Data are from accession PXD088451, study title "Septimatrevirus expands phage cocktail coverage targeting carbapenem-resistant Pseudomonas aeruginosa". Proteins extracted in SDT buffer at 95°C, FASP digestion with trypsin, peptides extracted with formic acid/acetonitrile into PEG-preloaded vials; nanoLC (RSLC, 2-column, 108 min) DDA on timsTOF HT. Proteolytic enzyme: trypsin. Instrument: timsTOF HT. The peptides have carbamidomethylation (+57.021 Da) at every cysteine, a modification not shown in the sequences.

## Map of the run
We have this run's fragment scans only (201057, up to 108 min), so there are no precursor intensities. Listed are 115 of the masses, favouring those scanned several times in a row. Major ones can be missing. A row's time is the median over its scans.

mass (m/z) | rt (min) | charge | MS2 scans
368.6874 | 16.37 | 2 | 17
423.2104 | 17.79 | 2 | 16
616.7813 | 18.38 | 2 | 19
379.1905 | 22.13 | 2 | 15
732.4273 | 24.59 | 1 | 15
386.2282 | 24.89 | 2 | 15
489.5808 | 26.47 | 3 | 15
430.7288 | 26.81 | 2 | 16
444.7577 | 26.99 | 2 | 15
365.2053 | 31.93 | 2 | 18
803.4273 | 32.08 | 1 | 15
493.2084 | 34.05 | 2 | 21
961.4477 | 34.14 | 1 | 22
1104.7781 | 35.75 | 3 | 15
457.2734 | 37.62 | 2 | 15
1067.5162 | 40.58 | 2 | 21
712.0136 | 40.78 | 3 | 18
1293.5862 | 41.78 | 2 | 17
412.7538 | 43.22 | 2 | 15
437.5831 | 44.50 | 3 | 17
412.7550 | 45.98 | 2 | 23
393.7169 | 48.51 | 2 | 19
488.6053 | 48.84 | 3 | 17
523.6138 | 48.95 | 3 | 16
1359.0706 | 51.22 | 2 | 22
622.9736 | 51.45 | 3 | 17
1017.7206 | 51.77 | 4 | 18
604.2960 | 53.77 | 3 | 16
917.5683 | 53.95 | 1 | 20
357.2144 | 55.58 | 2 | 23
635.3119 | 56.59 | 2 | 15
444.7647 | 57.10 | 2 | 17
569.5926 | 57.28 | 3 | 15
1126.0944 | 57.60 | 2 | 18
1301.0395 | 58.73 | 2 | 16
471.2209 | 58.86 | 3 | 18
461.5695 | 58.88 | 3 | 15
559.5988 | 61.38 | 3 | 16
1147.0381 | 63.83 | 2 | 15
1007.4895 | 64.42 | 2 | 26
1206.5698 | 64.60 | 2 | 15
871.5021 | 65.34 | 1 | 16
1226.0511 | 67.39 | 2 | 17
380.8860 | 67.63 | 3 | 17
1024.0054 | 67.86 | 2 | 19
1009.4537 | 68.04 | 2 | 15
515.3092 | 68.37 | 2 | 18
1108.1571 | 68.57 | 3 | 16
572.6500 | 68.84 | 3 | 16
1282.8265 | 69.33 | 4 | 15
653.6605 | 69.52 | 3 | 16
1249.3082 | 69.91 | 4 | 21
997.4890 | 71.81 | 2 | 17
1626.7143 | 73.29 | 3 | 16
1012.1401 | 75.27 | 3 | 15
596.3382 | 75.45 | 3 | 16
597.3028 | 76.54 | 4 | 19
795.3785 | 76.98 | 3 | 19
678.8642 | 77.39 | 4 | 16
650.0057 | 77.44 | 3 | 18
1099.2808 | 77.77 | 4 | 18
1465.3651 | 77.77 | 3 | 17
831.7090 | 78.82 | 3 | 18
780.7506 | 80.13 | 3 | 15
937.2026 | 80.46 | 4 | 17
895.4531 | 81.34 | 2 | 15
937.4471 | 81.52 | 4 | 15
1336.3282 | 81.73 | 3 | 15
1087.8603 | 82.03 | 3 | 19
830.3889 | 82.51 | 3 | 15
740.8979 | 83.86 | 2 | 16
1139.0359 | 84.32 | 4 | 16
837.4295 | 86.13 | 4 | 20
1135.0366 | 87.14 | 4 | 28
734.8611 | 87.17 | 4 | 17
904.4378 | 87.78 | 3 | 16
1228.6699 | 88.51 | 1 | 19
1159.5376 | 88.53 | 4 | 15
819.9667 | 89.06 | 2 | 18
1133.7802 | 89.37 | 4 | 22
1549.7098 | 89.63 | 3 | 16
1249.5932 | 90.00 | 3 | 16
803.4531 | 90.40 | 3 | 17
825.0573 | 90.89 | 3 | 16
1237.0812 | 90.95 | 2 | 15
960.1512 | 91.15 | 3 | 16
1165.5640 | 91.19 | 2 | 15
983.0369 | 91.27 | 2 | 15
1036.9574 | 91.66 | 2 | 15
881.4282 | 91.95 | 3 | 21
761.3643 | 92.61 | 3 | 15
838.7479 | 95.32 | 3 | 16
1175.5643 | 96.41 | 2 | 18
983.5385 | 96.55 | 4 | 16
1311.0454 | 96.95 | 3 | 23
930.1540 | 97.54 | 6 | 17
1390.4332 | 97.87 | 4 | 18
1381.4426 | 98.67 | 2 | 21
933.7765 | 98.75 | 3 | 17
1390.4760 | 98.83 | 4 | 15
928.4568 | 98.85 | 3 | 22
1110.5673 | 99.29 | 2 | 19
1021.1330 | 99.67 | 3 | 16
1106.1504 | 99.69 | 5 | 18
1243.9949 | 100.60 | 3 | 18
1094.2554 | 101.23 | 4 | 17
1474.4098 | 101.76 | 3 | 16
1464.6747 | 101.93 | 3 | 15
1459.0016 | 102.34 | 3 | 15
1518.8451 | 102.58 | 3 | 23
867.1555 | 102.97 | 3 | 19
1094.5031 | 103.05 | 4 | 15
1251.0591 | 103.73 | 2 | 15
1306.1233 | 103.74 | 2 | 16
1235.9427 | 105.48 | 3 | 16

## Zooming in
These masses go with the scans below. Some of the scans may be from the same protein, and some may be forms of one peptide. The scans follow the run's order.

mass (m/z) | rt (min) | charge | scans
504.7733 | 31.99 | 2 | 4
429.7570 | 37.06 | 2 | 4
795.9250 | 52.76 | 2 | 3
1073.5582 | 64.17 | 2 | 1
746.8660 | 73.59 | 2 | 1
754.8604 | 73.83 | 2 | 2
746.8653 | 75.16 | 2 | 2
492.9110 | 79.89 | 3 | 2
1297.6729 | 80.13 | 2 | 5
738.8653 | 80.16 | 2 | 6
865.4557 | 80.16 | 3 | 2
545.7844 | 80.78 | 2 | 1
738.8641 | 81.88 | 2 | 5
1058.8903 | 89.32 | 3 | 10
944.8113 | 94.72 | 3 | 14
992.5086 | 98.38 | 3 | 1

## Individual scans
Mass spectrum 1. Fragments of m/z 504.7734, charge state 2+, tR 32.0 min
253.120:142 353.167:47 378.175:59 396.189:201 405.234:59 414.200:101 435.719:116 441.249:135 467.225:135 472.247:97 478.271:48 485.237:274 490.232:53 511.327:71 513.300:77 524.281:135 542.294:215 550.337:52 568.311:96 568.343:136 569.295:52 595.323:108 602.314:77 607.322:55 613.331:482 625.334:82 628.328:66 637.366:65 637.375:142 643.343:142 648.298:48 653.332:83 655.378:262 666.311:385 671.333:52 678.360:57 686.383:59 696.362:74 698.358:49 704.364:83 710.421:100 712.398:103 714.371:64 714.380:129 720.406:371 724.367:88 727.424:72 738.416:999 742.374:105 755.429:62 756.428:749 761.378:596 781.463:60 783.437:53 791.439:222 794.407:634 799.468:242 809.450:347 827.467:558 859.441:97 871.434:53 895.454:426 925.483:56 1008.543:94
Call: LTKPAGSTAY - very high, 99%
From: Uncharacterized protein (A0A6M4B741, Pseudomonas phage Epa15)
Ion assignments:
253.120 y2+
405.234 b9-H2O++
414.200 int PAGST
485.237 int PAGSTA
511.327 b5+
550.337 b6-H2O+
568.343 b6+
637.366 b7-H2O+
648.298 y7-H2O+
655.378 b7+
666.311 y7+
738.416 b8-H2O+
756.428 b8+
794.407 y8+
799.468 a9+
809.450 b9-H2O+
827.467 b9+
895.454 y9+
1008.543 parent+

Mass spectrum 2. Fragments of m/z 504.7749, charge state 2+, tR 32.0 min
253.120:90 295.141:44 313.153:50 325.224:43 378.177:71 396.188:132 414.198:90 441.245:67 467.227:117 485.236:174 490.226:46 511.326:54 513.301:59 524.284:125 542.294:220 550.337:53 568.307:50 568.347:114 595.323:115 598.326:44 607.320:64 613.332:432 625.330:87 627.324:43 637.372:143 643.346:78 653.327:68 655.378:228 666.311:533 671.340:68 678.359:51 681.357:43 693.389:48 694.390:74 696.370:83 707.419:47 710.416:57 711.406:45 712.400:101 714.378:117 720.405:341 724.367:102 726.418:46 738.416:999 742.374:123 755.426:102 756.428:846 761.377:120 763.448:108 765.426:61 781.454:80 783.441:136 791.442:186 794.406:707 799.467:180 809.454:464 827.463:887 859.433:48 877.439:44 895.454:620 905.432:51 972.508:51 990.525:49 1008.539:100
Same precursor as scan 1 and at about the same time. The peaks in common include that scan's b6+, b7+, b8+, b9+, y2+, y7+, y8+ and y9+.
Call: LTKPAGSTAY - very high, 99%
From: Uncharacterized protein (A0A6M4B741, Pseudomonas phage Epa15)
Ion assignments:
253.120 y2+
313.153 int PAGS
325.224 b3-H2O+
414.198 int PAGST
485.236 int PAGSTA
511.326 b5+
550.337 b6-H2O+
568.347 b6+
637.372 b7-H2O+
655.378 b7+
666.311 y7+
738.416 b8-H2O+
756.428 b8+
794.406 y8+
799.467 a9+
809.454 b9-H2O+
827.463 b9+
877.439 y9-H2O+
895.454 y9+
1008.539 parent+

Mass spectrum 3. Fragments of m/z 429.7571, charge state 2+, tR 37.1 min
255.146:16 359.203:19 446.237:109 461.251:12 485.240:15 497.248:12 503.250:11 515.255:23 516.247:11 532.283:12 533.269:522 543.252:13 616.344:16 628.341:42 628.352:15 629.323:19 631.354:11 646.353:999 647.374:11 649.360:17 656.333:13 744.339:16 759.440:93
Call: VLLSSSPR - very high, 99%
From: Uncharacterized protein (A0A6M4B741, Pseudomonas phage Epa15)
Ion assignments:
255.146 y2-NH3+
359.203 y3+
446.237 y4+
515.255 y5-H2O+
516.247 y5-NH3+
533.269 y5+
628.341 y6-H2O+
629.323 y6-NH3+
646.353 y6+
759.440 y7+

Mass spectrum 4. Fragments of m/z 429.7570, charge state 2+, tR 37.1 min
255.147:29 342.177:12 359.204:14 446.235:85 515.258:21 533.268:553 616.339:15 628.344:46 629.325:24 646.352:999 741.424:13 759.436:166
Same precursor as scan 3 and at about the same time. Shared peaks include scan 3's y3+, y4+, y5+, y6+ and y7+.
Call: VLLSSSPR - very high, 99%
From: Uncharacterized protein (A0A6M4B741, Pseudomonas phage Epa15)
Ion assignments:
255.147 y2-NH3+
342.177 y3-NH3+
359.204 y3+
446.235 y4+
515.258 y5-H2O+
533.268 y5+
628.344 y6-H2O+
629.325 y6-NH3+
646.352 y6+
741.424 y7-H2O+
759.436 y7+

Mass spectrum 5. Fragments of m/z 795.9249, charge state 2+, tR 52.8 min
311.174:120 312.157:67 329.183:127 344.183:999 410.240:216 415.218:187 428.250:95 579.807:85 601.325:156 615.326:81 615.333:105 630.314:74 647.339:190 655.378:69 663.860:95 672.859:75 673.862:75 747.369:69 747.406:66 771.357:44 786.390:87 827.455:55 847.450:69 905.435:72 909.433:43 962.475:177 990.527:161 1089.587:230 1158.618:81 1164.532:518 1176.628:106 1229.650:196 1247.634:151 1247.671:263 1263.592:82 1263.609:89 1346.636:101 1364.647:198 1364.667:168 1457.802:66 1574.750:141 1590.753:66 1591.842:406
Call: LTKPAGSTAYVSAPID - very high, 99%
From: Uncharacterized protein (A0A6M4B741, Pseudomonas phage Epa15)
Ion assignments:
344.183 y3+
415.218 y4+
579.807 b12-H2O++
601.325 y6+
615.333 b13-H2O++
655.378 b7+
663.860 b14-H2O++
672.859 b14++
827.455 b9+
990.527 b10+
1089.587 b11+
1158.618 b12-H2O+
1176.628 b12+
1229.650 b13-H2O+
1247.671 b13+
1457.802 b15+

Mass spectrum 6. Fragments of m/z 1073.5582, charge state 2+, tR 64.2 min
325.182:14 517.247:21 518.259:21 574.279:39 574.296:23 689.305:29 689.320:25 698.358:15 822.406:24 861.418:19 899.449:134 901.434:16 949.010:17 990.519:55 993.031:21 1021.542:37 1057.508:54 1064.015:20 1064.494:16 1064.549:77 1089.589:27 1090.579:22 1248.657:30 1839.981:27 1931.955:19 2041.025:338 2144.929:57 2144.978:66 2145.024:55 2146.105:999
Compared with scan 5, the neutral mass is about 555.27 Da heavier. Recurring here: scan 5's b10+ and b11+. Shifted by that mass: that scan's y3+ to 899.449 (y10+ here).
Call: LTKPAGSTAYVSAPIDGPLGSGS - high, 90%
From: Uncharacterized protein (A0A6M4B741, Pseudomonas phage Epa15)
Ion assignments:
325.182 int GPLG
574.279 y7+
689.305 y8+
899.449 y10+
949.010 b20++
990.519 b10+
1057.508 y12+
1064.549 parent-H2O++
1089.589 b11+
1839.981 b19+
1931.955 y21+
2041.025 b22+

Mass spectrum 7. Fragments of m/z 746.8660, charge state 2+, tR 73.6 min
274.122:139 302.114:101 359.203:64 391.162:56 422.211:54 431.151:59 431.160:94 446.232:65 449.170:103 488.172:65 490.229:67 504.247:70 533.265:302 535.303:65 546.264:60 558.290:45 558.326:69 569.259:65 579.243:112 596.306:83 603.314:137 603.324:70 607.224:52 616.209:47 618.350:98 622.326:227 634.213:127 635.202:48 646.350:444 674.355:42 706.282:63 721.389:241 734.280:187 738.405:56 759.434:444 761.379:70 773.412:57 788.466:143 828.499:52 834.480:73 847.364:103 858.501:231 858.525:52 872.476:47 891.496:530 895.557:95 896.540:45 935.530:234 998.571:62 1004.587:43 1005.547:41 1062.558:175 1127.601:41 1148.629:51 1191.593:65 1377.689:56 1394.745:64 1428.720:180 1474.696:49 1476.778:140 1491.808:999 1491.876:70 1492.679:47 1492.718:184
Relative to scan 3, this peptide measures about 634.22 Da heavier. Shared peaks include that scan's y3+, y4+, y5+, y6+ and y7+.
Call: DWEGM[+15.9949]VLLSSSPR - very high, 99%
From: Uncharacterized protein (A0A6M4B741, Pseudomonas phage Epa15)
Ion assignments:
274.122 a2+
302.114 b2+
359.203 y3+
431.160 b3+
446.232 y4+
488.172 b4+
533.265 y5+
596.306 y11++
635.202 b5+
646.350 y6+
706.282 a6+
734.280 b6+
759.434 y7+
847.364 b7+
858.501 y8+
1005.547 y9+
1062.558 y10+
1127.601 y11-CH4SO+
1191.593 y11+
1377.689 y12+

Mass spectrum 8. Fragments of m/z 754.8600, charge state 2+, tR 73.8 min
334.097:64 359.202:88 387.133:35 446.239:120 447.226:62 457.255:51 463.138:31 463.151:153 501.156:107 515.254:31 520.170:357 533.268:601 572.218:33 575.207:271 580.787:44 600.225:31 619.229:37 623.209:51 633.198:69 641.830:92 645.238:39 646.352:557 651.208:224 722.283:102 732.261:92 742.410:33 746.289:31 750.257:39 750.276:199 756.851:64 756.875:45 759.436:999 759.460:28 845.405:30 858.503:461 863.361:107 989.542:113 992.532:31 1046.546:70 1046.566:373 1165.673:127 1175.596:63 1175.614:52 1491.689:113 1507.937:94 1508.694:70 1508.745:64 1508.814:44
Against scan 7, the neutral mass is about 15.99 Da heavier. Recurring here: scan 7's y3+, y4+, y5+, y6+, y7+ and y8+. Moved by the same mass: that scan's b6+ to 750.276, b7+ to 863.361.
Call: DW[+31.9898]EGMVLLSSSPR - high, 90%
From: Uncharacterized protein (A0A6M4B741, Pseudomonas phage Epa15)
Ion assignments:
359.202 y3+
446.239 y4+
463.151 b3+
515.254 y5-H2O+
520.170 b4+
533.268 y5+
623.209 a5+
633.198 b5-H2O+
646.352 y6+
651.208 b5+
722.283 a6+
732.261 b6-H2O+
742.410 y7-NH3+
750.276 b6+
759.436 y7+
858.503 y8+
863.361 b7+
989.542 y9+
1046.566 y10+
1175.614 y11+

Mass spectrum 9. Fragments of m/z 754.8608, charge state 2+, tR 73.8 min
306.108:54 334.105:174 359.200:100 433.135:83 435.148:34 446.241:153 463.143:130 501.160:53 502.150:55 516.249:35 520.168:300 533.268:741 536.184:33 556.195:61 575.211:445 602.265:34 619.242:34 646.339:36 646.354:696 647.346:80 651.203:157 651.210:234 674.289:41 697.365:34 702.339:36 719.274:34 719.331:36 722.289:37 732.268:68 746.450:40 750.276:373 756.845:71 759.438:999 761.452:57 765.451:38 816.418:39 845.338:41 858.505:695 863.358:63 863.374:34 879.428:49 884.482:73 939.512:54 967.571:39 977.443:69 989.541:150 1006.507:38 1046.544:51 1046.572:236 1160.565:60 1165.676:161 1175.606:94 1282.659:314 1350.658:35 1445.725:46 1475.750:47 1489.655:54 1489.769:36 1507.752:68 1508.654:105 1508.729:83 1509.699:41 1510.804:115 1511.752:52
The same precursor as scan 8 and at about the same time. Shared peaks include scan 8's y4+, y5+, y6+, y7+, y8+, y9+, y10+ and y11+.
Call: DW[+31.9898]EGMVLLSSSPR - high, 90%
From: Uncharacterized protein (A0A6M4B741, Pseudomonas phage Epa15)
Ion assignments:
306.108 a2+
334.105 b2+
359.200 y3+
435.148 a3+
446.241 y4+
463.143 b3+
502.150 b4-H2O+
516.249 y5-NH3+
520.168 b4+
533.268 y5+
536.184 int W[+31.9898]EGM
646.354 y6+
651.210 b5+
732.268 b6-H2O+
750.276 b6+
759.438 y7+
845.338 b7-H2O+
858.505 y8+
863.358 b7+
989.541 y9+
1046.572 y10+
1175.606 y11+

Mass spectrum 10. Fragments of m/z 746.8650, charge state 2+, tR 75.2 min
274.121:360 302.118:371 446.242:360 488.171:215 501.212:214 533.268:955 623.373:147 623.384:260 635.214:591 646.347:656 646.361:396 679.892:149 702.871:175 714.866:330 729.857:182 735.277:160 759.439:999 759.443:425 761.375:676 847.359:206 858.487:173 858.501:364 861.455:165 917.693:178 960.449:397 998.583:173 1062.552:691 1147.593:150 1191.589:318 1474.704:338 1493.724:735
Same precursor as scan 7, but 2 min later. Recurring here: that scan's b7+, y4+, y5+, y6+, y7+, y8+, y10+ and y11+.
Call: DWEGM[+15.9949]VLLSSSPR - very high, 99%
From: Uncharacterized protein (A0A6M4B741, Pseudomonas phage Epa15)
Ion assignments:
274.121 a2+
302.118 b2+
446.242 y4+
488.171 b4+
533.268 y5+
635.214 b5+
646.347 y6+
759.439 y7+
847.359 b7+
858.501 y8+
960.449 b8+
1062.552 y10+
1191.589 y11+

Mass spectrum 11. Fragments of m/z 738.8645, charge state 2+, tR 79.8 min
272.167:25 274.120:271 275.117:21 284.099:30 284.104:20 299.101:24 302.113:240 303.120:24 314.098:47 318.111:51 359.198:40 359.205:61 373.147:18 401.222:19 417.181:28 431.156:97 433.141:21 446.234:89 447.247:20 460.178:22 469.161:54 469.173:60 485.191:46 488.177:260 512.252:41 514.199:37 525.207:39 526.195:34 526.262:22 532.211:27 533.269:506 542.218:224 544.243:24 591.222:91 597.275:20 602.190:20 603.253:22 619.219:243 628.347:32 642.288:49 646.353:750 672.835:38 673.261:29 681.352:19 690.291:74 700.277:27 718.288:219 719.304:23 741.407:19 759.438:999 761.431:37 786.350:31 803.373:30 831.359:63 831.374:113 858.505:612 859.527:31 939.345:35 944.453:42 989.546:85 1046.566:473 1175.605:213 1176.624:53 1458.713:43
Against scan 10, this peptide measures about 16.00 Da lighter. Shared peaks include that scan's b2+, b4+, y4+, y5+, y6+, y7+ and y8+. Shifted by that mass: that scan's b5+ to 619.219, b7+ to 831.374, b8+ to 944.453, y10+ to 1046.566, y11+ to 1175.605.
Call: DWEGMVLLSSSPR - very high, 99%
From: Uncharacterized protein (A0A6M4B741, Pseudomonas phage Epa15)
Ion assignments:
274.120 a2+
284.104 b2-H2O+
302.113 b2+
318.111 int EGM
359.205 y3+
401.222 int GMVL
417.181 int EGMV
431.156 b3+
446.234 y4+
488.177 b4+
533.269 y5+
591.222 a5+
619.219 b5+
628.347 y6-H2O+
646.353 y6+
672.835 y12-NH3++
681.352 y12++
690.291 a6+
700.277 b6-H2O+
718.288 b6+
759.438 y7+
803.373 a7+
831.374 b7+
858.505 y8+
944.453 b8+
989.546 y9+
1046.566 y10+
1175.605 y11+

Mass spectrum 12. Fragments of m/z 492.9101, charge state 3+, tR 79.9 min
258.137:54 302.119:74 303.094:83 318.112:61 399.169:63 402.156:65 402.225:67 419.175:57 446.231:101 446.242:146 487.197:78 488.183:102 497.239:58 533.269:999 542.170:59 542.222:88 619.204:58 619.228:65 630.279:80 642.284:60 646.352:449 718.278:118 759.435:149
Same neutral mass as scan 11, at another charge and at about the same time. The peaks in common include scan 11's b2+, b4+, b5+, b6+, y4+, y5+, y6+ and y7+.
Call: DWEGMVLLSSSPR - very high, 99%
From: Uncharacterized protein (A0A6M4B741, Pseudomonas phage Epa15)
Ion assignments:
258.137 y5-H2O++
302.119 b2+
318.112 int EGM
446.231 y4+
488.183 b4+
533.269 y5+
619.228 b5+
646.352 y6+
718.278 b6+
759.435 y7+

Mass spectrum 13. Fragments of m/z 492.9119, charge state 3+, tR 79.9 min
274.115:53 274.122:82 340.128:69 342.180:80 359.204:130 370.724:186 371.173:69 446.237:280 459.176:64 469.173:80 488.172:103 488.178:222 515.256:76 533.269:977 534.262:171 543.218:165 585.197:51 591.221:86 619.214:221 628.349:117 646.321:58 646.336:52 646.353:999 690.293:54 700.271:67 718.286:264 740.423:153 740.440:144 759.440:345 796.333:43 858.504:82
The same neutral mass as scan 11, at another charge and at about the same time. The peaks in common include scan 11's b5+, b6+, y3+, y4+, y5+, y6+, y7+ and y8+.
Call: DWEGMVLLSSSPR - very high, 99%
From: Uncharacterized protein (A0A6M4B741, Pseudomonas phage Epa15)
Ion assignments:
274.122 a2+
342.180 y3-NH3+
359.204 y3+
446.237 y4+
488.178 b4+
515.256 y5-H2O+
533.269 y5+
591.221 a5+
619.214 b5+
628.349 y6-H2O+
646.353 y6+
690.293 a6+
700.271 b6-H2O+
718.286 b6+
759.440 y7+
858.504 y8+

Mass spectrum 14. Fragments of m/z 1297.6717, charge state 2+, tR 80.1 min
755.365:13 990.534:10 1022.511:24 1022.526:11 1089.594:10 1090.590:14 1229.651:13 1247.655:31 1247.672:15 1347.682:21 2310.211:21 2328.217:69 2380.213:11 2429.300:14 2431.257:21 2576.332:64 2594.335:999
Relative to scan 6, the neutral mass is about 448.23 Da heavier. Shared peaks include that scan's b10+ and b11+. Moved by the same mass: that scan's y7+ to 1022.511 (y11+ here), y10+ to 1347.682 (y14+ here), y21+ to 2380.213 (y25+ here).
Call: LTKPAGSTAYVSAPIDGPLGSGSTVTF - high, 90%
From: Uncharacterized protein (A0A6M4B741, Pseudomonas phage Epa15)
Ion assignments:
755.365 y8+
990.534 b10+
1022.511 y11+
1089.594 b11+
1229.651 b13-H2O+
1247.655 b13+
1347.682 y14+
2310.211 b25-H2O+
2328.217 b25+
2380.213 y25+
2429.300 b26+
2594.335 parent+

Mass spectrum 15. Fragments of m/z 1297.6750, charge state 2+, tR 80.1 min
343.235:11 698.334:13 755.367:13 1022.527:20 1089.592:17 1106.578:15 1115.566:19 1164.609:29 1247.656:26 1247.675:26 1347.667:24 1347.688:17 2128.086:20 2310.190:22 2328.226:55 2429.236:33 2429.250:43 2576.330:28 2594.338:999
The same precursor as scan 14 and at about the same time. Shared peaks include scan 14's b11+, b13+, b25+, b26+, y8+, y11+ and y14+.
Call: LTKPAGSTAYVSAPIDGPLGSGSTVTF - high, 90%
From: Uncharacterized protein (A0A6M4B741, Pseudomonas phage Epa15)
Ion assignments:
343.235 b3+
698.334 y7+
755.367 y8+
1022.527 y11+
1089.592 b11+
1106.578 b24-NH3++
1164.609 b25++
1247.656 b13+
1347.688 y14+
2128.086 b23+
2310.190 b25-H2O+
2328.226 b25+
2429.250 b26+
2594.338 parent+

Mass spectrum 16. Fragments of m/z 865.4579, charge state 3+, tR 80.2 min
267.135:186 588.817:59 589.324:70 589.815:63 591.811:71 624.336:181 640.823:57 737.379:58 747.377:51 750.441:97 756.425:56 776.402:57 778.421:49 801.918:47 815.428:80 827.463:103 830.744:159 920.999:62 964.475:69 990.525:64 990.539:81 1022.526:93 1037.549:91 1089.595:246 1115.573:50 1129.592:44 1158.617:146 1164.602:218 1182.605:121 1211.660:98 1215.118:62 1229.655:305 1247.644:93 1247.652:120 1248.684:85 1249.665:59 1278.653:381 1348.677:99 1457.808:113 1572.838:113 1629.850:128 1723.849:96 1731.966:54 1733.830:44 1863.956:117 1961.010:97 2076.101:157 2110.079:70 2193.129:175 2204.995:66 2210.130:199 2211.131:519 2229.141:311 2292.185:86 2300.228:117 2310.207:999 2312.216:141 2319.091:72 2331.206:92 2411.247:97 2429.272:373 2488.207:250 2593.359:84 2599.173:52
The same neutral mass as scan 15, at another charge and at about the same time. Shared peaks include that scan's b11+, b25++, b26+ and y11+.
Call: LTKPAGSTAYVSAPIDGPLGSGSTVTF - high, 90%
From: Uncharacterized protein (A0A6M4B741, Pseudomonas phage Epa15)
Ion assignments:
267.135 y2+
588.817 b12++
589.324 b12++ iso1
624.336 b13++
756.425 b8+
815.428 b17++
827.463 b9+
990.525 b10+
1022.526 y11+
1089.595 b11+
1158.617 b12-H2O+
1164.602 b25++
1229.655 b13-H2O+
1457.808 b15+
1572.838 b16+
1629.850 b17+
2110.079 b23-H2O+
2211.131 b24-H2O+
2229.141 b24+
2310.207 b25-H2O+
2411.247 b26-H2O+
2429.272 b26+

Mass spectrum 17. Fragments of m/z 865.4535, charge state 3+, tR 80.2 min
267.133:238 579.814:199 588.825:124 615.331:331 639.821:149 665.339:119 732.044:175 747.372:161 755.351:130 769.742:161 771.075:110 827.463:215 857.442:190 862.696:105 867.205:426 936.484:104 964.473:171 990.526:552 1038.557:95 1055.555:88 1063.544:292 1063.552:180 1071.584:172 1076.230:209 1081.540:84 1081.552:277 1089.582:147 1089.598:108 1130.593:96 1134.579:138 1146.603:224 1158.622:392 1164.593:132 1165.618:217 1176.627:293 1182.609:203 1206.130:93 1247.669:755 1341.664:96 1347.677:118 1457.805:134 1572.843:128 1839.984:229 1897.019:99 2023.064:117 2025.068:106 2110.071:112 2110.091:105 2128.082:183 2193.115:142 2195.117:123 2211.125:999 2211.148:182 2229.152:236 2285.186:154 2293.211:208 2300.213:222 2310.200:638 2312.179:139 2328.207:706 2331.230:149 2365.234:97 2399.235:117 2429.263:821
Same neutral mass as scan 15, in a different charge state and at about the same time. Recurring here: that scan's b11+, b13+, b23+, b25+, b25++, b26+, y8+ and y14+.
Call: LTKPAGSTAYVSAPIDGPLGSGSTVTF - very high, 99%
From: Uncharacterized protein (A0A6M4B741, Pseudomonas phage Epa15)
Ion assignments:
267.133 y2+
579.814 b12-H2O++
588.825 b12++
615.331 b13-H2O++
755.351 y8+
827.463 b9+
990.526 b10+
1055.555 b23-H2O++
1071.584 b11-H2O+
1089.598 b11+
1158.622 b12-H2O+
1164.593 b25++
1176.627 b12+
1206.130 b26-H2O++
1247.669 b13+
1347.677 y14+
1457.805 b15+
1572.843 b16+
1839.984 b19+
1897.019 b20+
2023.064 b22-H2O+
2110.091 b23-H2O+
2128.082 b23+
2211.125 b24-H2O+
2229.152 b24+
2300.213 a25+
2310.200 b25-H2O+
2328.207 b25+
2429.263 b26+

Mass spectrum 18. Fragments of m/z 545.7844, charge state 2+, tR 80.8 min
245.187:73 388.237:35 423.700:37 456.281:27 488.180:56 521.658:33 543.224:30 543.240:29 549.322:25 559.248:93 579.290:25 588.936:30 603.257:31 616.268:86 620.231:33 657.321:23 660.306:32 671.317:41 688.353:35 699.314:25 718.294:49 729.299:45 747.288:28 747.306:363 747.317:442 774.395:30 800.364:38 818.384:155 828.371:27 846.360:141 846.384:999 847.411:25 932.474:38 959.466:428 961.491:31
Call: KDWEGMVLL - very high, 98%
From: Uncharacterized protein (A0A6M4B741, Pseudomonas phage Epa15)
Ion assignments:
245.187 y2+
423.700 b7++
488.180 int DWEG
559.248 b4+
616.268 b5+
729.299 b6-H2O+
747.317 b6+
818.384 a7+
828.371 b7-H2O+
846.384 b7+
959.466 b8+

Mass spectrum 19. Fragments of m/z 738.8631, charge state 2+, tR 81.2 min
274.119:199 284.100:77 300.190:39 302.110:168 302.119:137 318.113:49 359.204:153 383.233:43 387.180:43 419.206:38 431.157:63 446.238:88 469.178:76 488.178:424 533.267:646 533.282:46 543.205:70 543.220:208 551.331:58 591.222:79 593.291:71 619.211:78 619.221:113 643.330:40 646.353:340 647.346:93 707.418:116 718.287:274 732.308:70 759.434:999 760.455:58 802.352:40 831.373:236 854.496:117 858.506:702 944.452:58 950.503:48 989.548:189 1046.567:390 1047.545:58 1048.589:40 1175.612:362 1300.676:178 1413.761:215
The same neutral mass as scan 13, in a different charge state. Recurring here: that scan's b5+, b6+, y3+, y4+, y5+, y6+, y7+ and y8+.
Call: DWEGMVLLSSSPR - very high, 99%
From: Uncharacterized protein (A0A6M4B741, Pseudomonas phage Epa15)
Ion assignments:
274.119 a2+
284.100 b2-H2O+
302.110 b2+
318.113 int EGM
359.204 y3+
431.157 b3+
446.238 y4+
488.178 b4+
533.267 y5+
591.222 a5+
619.221 b5+
646.353 y6+
718.287 b6+
759.434 y7+
831.373 b7+
858.506 y8+
944.452 b8+
989.548 y9+
1046.567 y10+
1175.612 y11+

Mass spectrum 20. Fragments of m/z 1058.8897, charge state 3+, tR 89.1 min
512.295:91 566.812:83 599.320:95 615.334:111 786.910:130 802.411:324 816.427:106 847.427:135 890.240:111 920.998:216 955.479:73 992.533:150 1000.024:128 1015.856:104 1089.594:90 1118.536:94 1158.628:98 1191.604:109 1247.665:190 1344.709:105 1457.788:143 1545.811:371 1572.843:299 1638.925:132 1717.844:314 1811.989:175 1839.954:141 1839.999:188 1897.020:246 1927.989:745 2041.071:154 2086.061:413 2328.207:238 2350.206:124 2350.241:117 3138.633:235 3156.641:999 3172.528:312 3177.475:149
Relative to scan 16, the neutral mass is about 580.30 Da heavier. Shared peaks include that scan's b11+, b15+ and b16+. Moved by the same mass: that scan's y2+ to 847.427 (y7+ here).
Call: LTKPAGSTAYVSAPIDGPLGSGSTVTFSFFAK - high, 90%
From: Uncharacterized protein (A0A6M4B741, Pseudomonas phage Epa15)
Ion assignments:
512.295 y4+
599.320 y5+
615.334 b13-H2O++
786.910 b16++
847.427 y7+
955.479 y19-H2O++
992.533 b21++
1000.024 y20++
1089.594 b11+
1158.628 b12-H2O+
1191.604 y11+
1247.665 b13+
1344.709 b14+
1457.788 b15+
1545.811 y15+
1572.843 b16+
1717.844 y17+
1811.989 a19+
1839.999 b19+
1897.020 b20+
1927.989 y19+
2041.071 b22+
2086.061 y21+
2328.207 b25+

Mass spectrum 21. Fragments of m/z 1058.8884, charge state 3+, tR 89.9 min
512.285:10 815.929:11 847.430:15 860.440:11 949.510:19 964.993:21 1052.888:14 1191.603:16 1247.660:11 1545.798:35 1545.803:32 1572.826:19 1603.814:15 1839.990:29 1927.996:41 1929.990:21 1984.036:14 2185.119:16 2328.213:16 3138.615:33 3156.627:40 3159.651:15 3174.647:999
Same precursor as scan 20. Shared peaks include scan 20's b16+, b19+, b25+, y4+, y7+, y11+, y15+ and y19+.
Call: LTKPAGSTAYVSAPIDGPLGSGSTVTFSFFAK - high, 90%
From: Uncharacterized protein (A0A6M4B741, Pseudomonas phage Epa15)
Ion assignments:
512.285 y4+
847.430 y7+
1052.888 parent-H2O+++
1191.603 y11+
1247.660 b13+
1545.798 y15+
1572.826 b16+
1839.990 b19+
1927.996 y19+
1984.036 b21+
2185.119 y22+
2328.213 b25+
3174.647 parent+

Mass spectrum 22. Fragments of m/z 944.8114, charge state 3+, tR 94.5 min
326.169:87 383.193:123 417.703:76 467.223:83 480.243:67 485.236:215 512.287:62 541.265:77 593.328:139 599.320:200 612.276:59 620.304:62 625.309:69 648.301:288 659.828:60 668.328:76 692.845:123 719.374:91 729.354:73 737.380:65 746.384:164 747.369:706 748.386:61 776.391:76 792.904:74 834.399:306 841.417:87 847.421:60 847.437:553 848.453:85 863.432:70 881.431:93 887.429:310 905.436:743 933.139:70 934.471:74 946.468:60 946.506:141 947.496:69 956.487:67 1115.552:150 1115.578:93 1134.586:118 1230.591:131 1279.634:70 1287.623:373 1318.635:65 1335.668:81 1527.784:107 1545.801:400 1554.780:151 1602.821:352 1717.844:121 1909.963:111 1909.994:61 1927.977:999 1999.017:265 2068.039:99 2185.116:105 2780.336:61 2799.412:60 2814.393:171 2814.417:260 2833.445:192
Compared with scan 21, the neutral mass is about 342.23 Da lighter. Shared peaks include that scan's y4+, y7+, y15+, y19+ and y22+. Shifted by that mass: scan 21's b13+ to 905.436 (b10+ here), b16+ to 1230.591 (b13+ here).
Call: PAGSTAYVSAPIDGPLGSGSTVTFSFFAK - very high, 99%
From: Uncharacterized protein (A0A6M4B741, Pseudomonas phage Epa15)
Ion assignments:
326.169 int PID
383.193 int PIDG
467.223 b6-H2O+
480.243 int PIDGP
485.236 b6+
512.287 y4+
593.328 int PIDGPL
599.320 y5+
620.304 a7+
648.301 b7+
659.828 y13-NH3++
668.328 y13++
719.374 a8+
729.354 b8-H2O+
746.384 y6+
747.369 b8+
792.904 y16-H2O++
834.399 b9+
847.437 y7+
887.429 b10-H2O+
905.436 b10+
946.506 y8+
1115.578 b12+
1134.586 y10+
1230.591 b13+
1287.623 b14+
1318.635 y13-NH3+
1335.668 y13+
1527.784 y15-H2O+
1545.801 y15+
1554.780 b17+
1602.821 y16+
1717.844 y17+
1909.963 y19-H2O+
1927.977 y19+
1999.017 y20+
2068.039 y21-H2O+
2185.116 y22+

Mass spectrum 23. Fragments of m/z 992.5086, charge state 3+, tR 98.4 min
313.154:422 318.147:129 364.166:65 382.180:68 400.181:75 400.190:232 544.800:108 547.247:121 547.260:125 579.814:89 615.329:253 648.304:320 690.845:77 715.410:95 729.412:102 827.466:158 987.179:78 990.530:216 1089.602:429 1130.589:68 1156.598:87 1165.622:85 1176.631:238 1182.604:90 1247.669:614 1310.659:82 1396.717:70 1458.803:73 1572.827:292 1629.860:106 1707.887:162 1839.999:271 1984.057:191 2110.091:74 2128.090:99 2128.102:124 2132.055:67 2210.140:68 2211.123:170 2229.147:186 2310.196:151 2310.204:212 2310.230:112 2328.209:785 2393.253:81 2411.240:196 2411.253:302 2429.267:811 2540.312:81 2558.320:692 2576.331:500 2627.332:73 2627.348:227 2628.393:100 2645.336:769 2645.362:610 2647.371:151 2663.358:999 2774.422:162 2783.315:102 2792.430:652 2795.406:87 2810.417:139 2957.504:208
Relative to scan 21, the neutral mass is about 199.14 Da lighter. The peaks in common include scan 21's b13+, b16+, b19+, b21+ and b25+. Shifted by that mass: that scan's y4+ to 313.154 (y2+ here), y7+ to 648.304 (y5+ here).
Call: LTKPAGSTAYVSAPIDGPLGSGSTVTFSFF - very high, 99%
From: Uncharacterized protein (A0A6M4B741, Pseudomonas phage Epa15)
Ion assignments:
313.154 y2+
382.180 y3-H2O+
400.190 y3+
547.260 y4+
579.814 b12-H2O++
615.329 b13-H2O++
648.304 y5+
729.412 b15++
827.466 b9+
990.530 b10+
1089.602 b11+
1176.631 b12+
1247.669 b13+
1396.717 b29-H2O++
1572.827 b16+
1629.860 b17+
1839.999 b19+
1984.057 b21+
2110.091 b23-H2O+
2128.090 b23+
2211.123 b24-H2O+
2229.147 b24+
2310.196 b25-H2O+
2328.209 b25+
2411.240 b26-H2O+
2429.267 b26+
2558.320 b27-H2O+
2576.331 b27+
2645.336 b28-H2O+
2663.358 b28+
2792.430 b29-H2O+
2810.417 b29+

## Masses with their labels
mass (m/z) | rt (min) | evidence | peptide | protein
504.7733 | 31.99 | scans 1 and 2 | LTKPAGSTAY | Uncharacterized protein (A0A6M4B741)
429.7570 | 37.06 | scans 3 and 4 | VLLSSSPR | Uncharacterized protein (A0A6M4B741)
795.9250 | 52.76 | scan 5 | LTKPAGSTAYVSAPID | Uncharacterized protein (A0A6M4B741)
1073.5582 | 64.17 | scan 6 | LTKPAGSTAYVSAPIDGPLGSGS | Uncharacterized protein (A0A6M4B741)
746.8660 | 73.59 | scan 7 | DWEGM[+15.9949]VLLSSSPR | Uncharacterized protein (A0A6M4B741)
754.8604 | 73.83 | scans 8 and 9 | DW[+31.9898]EGMVLLSSSPR | Uncharacterized protein (A0A6M4B741)
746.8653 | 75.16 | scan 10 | DWEGM[+15.9949]VLLSSSPR | Uncharacterized protein (A0A6M4B741)
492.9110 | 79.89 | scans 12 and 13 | DWEGMVLLSSSPR | Uncharacterized protein (A0A6M4B741)
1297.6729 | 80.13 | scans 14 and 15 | LTKPAGSTAYVSAPIDGPLGSGSTVTF | Uncharacterized protein (A0A6M4B741)
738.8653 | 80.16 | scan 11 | DWEGMVLLSSSPR | Uncharacterized protein (A0A6M4B741)
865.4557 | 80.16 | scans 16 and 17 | LTKPAGSTAYVSAPIDGPLGSGSTVTF | Uncharacterized protein (A0A6M4B741)
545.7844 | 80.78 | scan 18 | KDWEGMVLL | Uncharacterized protein (A0A6M4B741)
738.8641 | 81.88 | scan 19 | DWEGMVLLSSSPR | Uncharacterized protein (A0A6M4B741)
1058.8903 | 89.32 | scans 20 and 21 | LTKPAGSTAYVSAPIDGPLGSGSTVTFSFFAK | Uncharacterized protein (A0A6M4B741)
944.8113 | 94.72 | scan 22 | PAGSTAYVSAPIDGPLGSGSTVTFSFFAK | Uncharacterized protein (A0A6M4B741)
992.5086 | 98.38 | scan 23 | LTKPAGSTAYVSAPIDGPLGSGSTVTFSFF | Uncharacterized protein (A0A6M4B741)

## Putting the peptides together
- Scans 1, 2, 3, 4, 5, 6, 7, 8, 9, 10, 11, 12, 13, 14, 15, 16, 17, 18, 19, 20, 21, 22 and 23: 10 peptides of Uncharacterized protein (A0A6M4B741, Pseudomonas phage Epa15). These scans cover residues 188-201 and 247-278 of its 504 residues.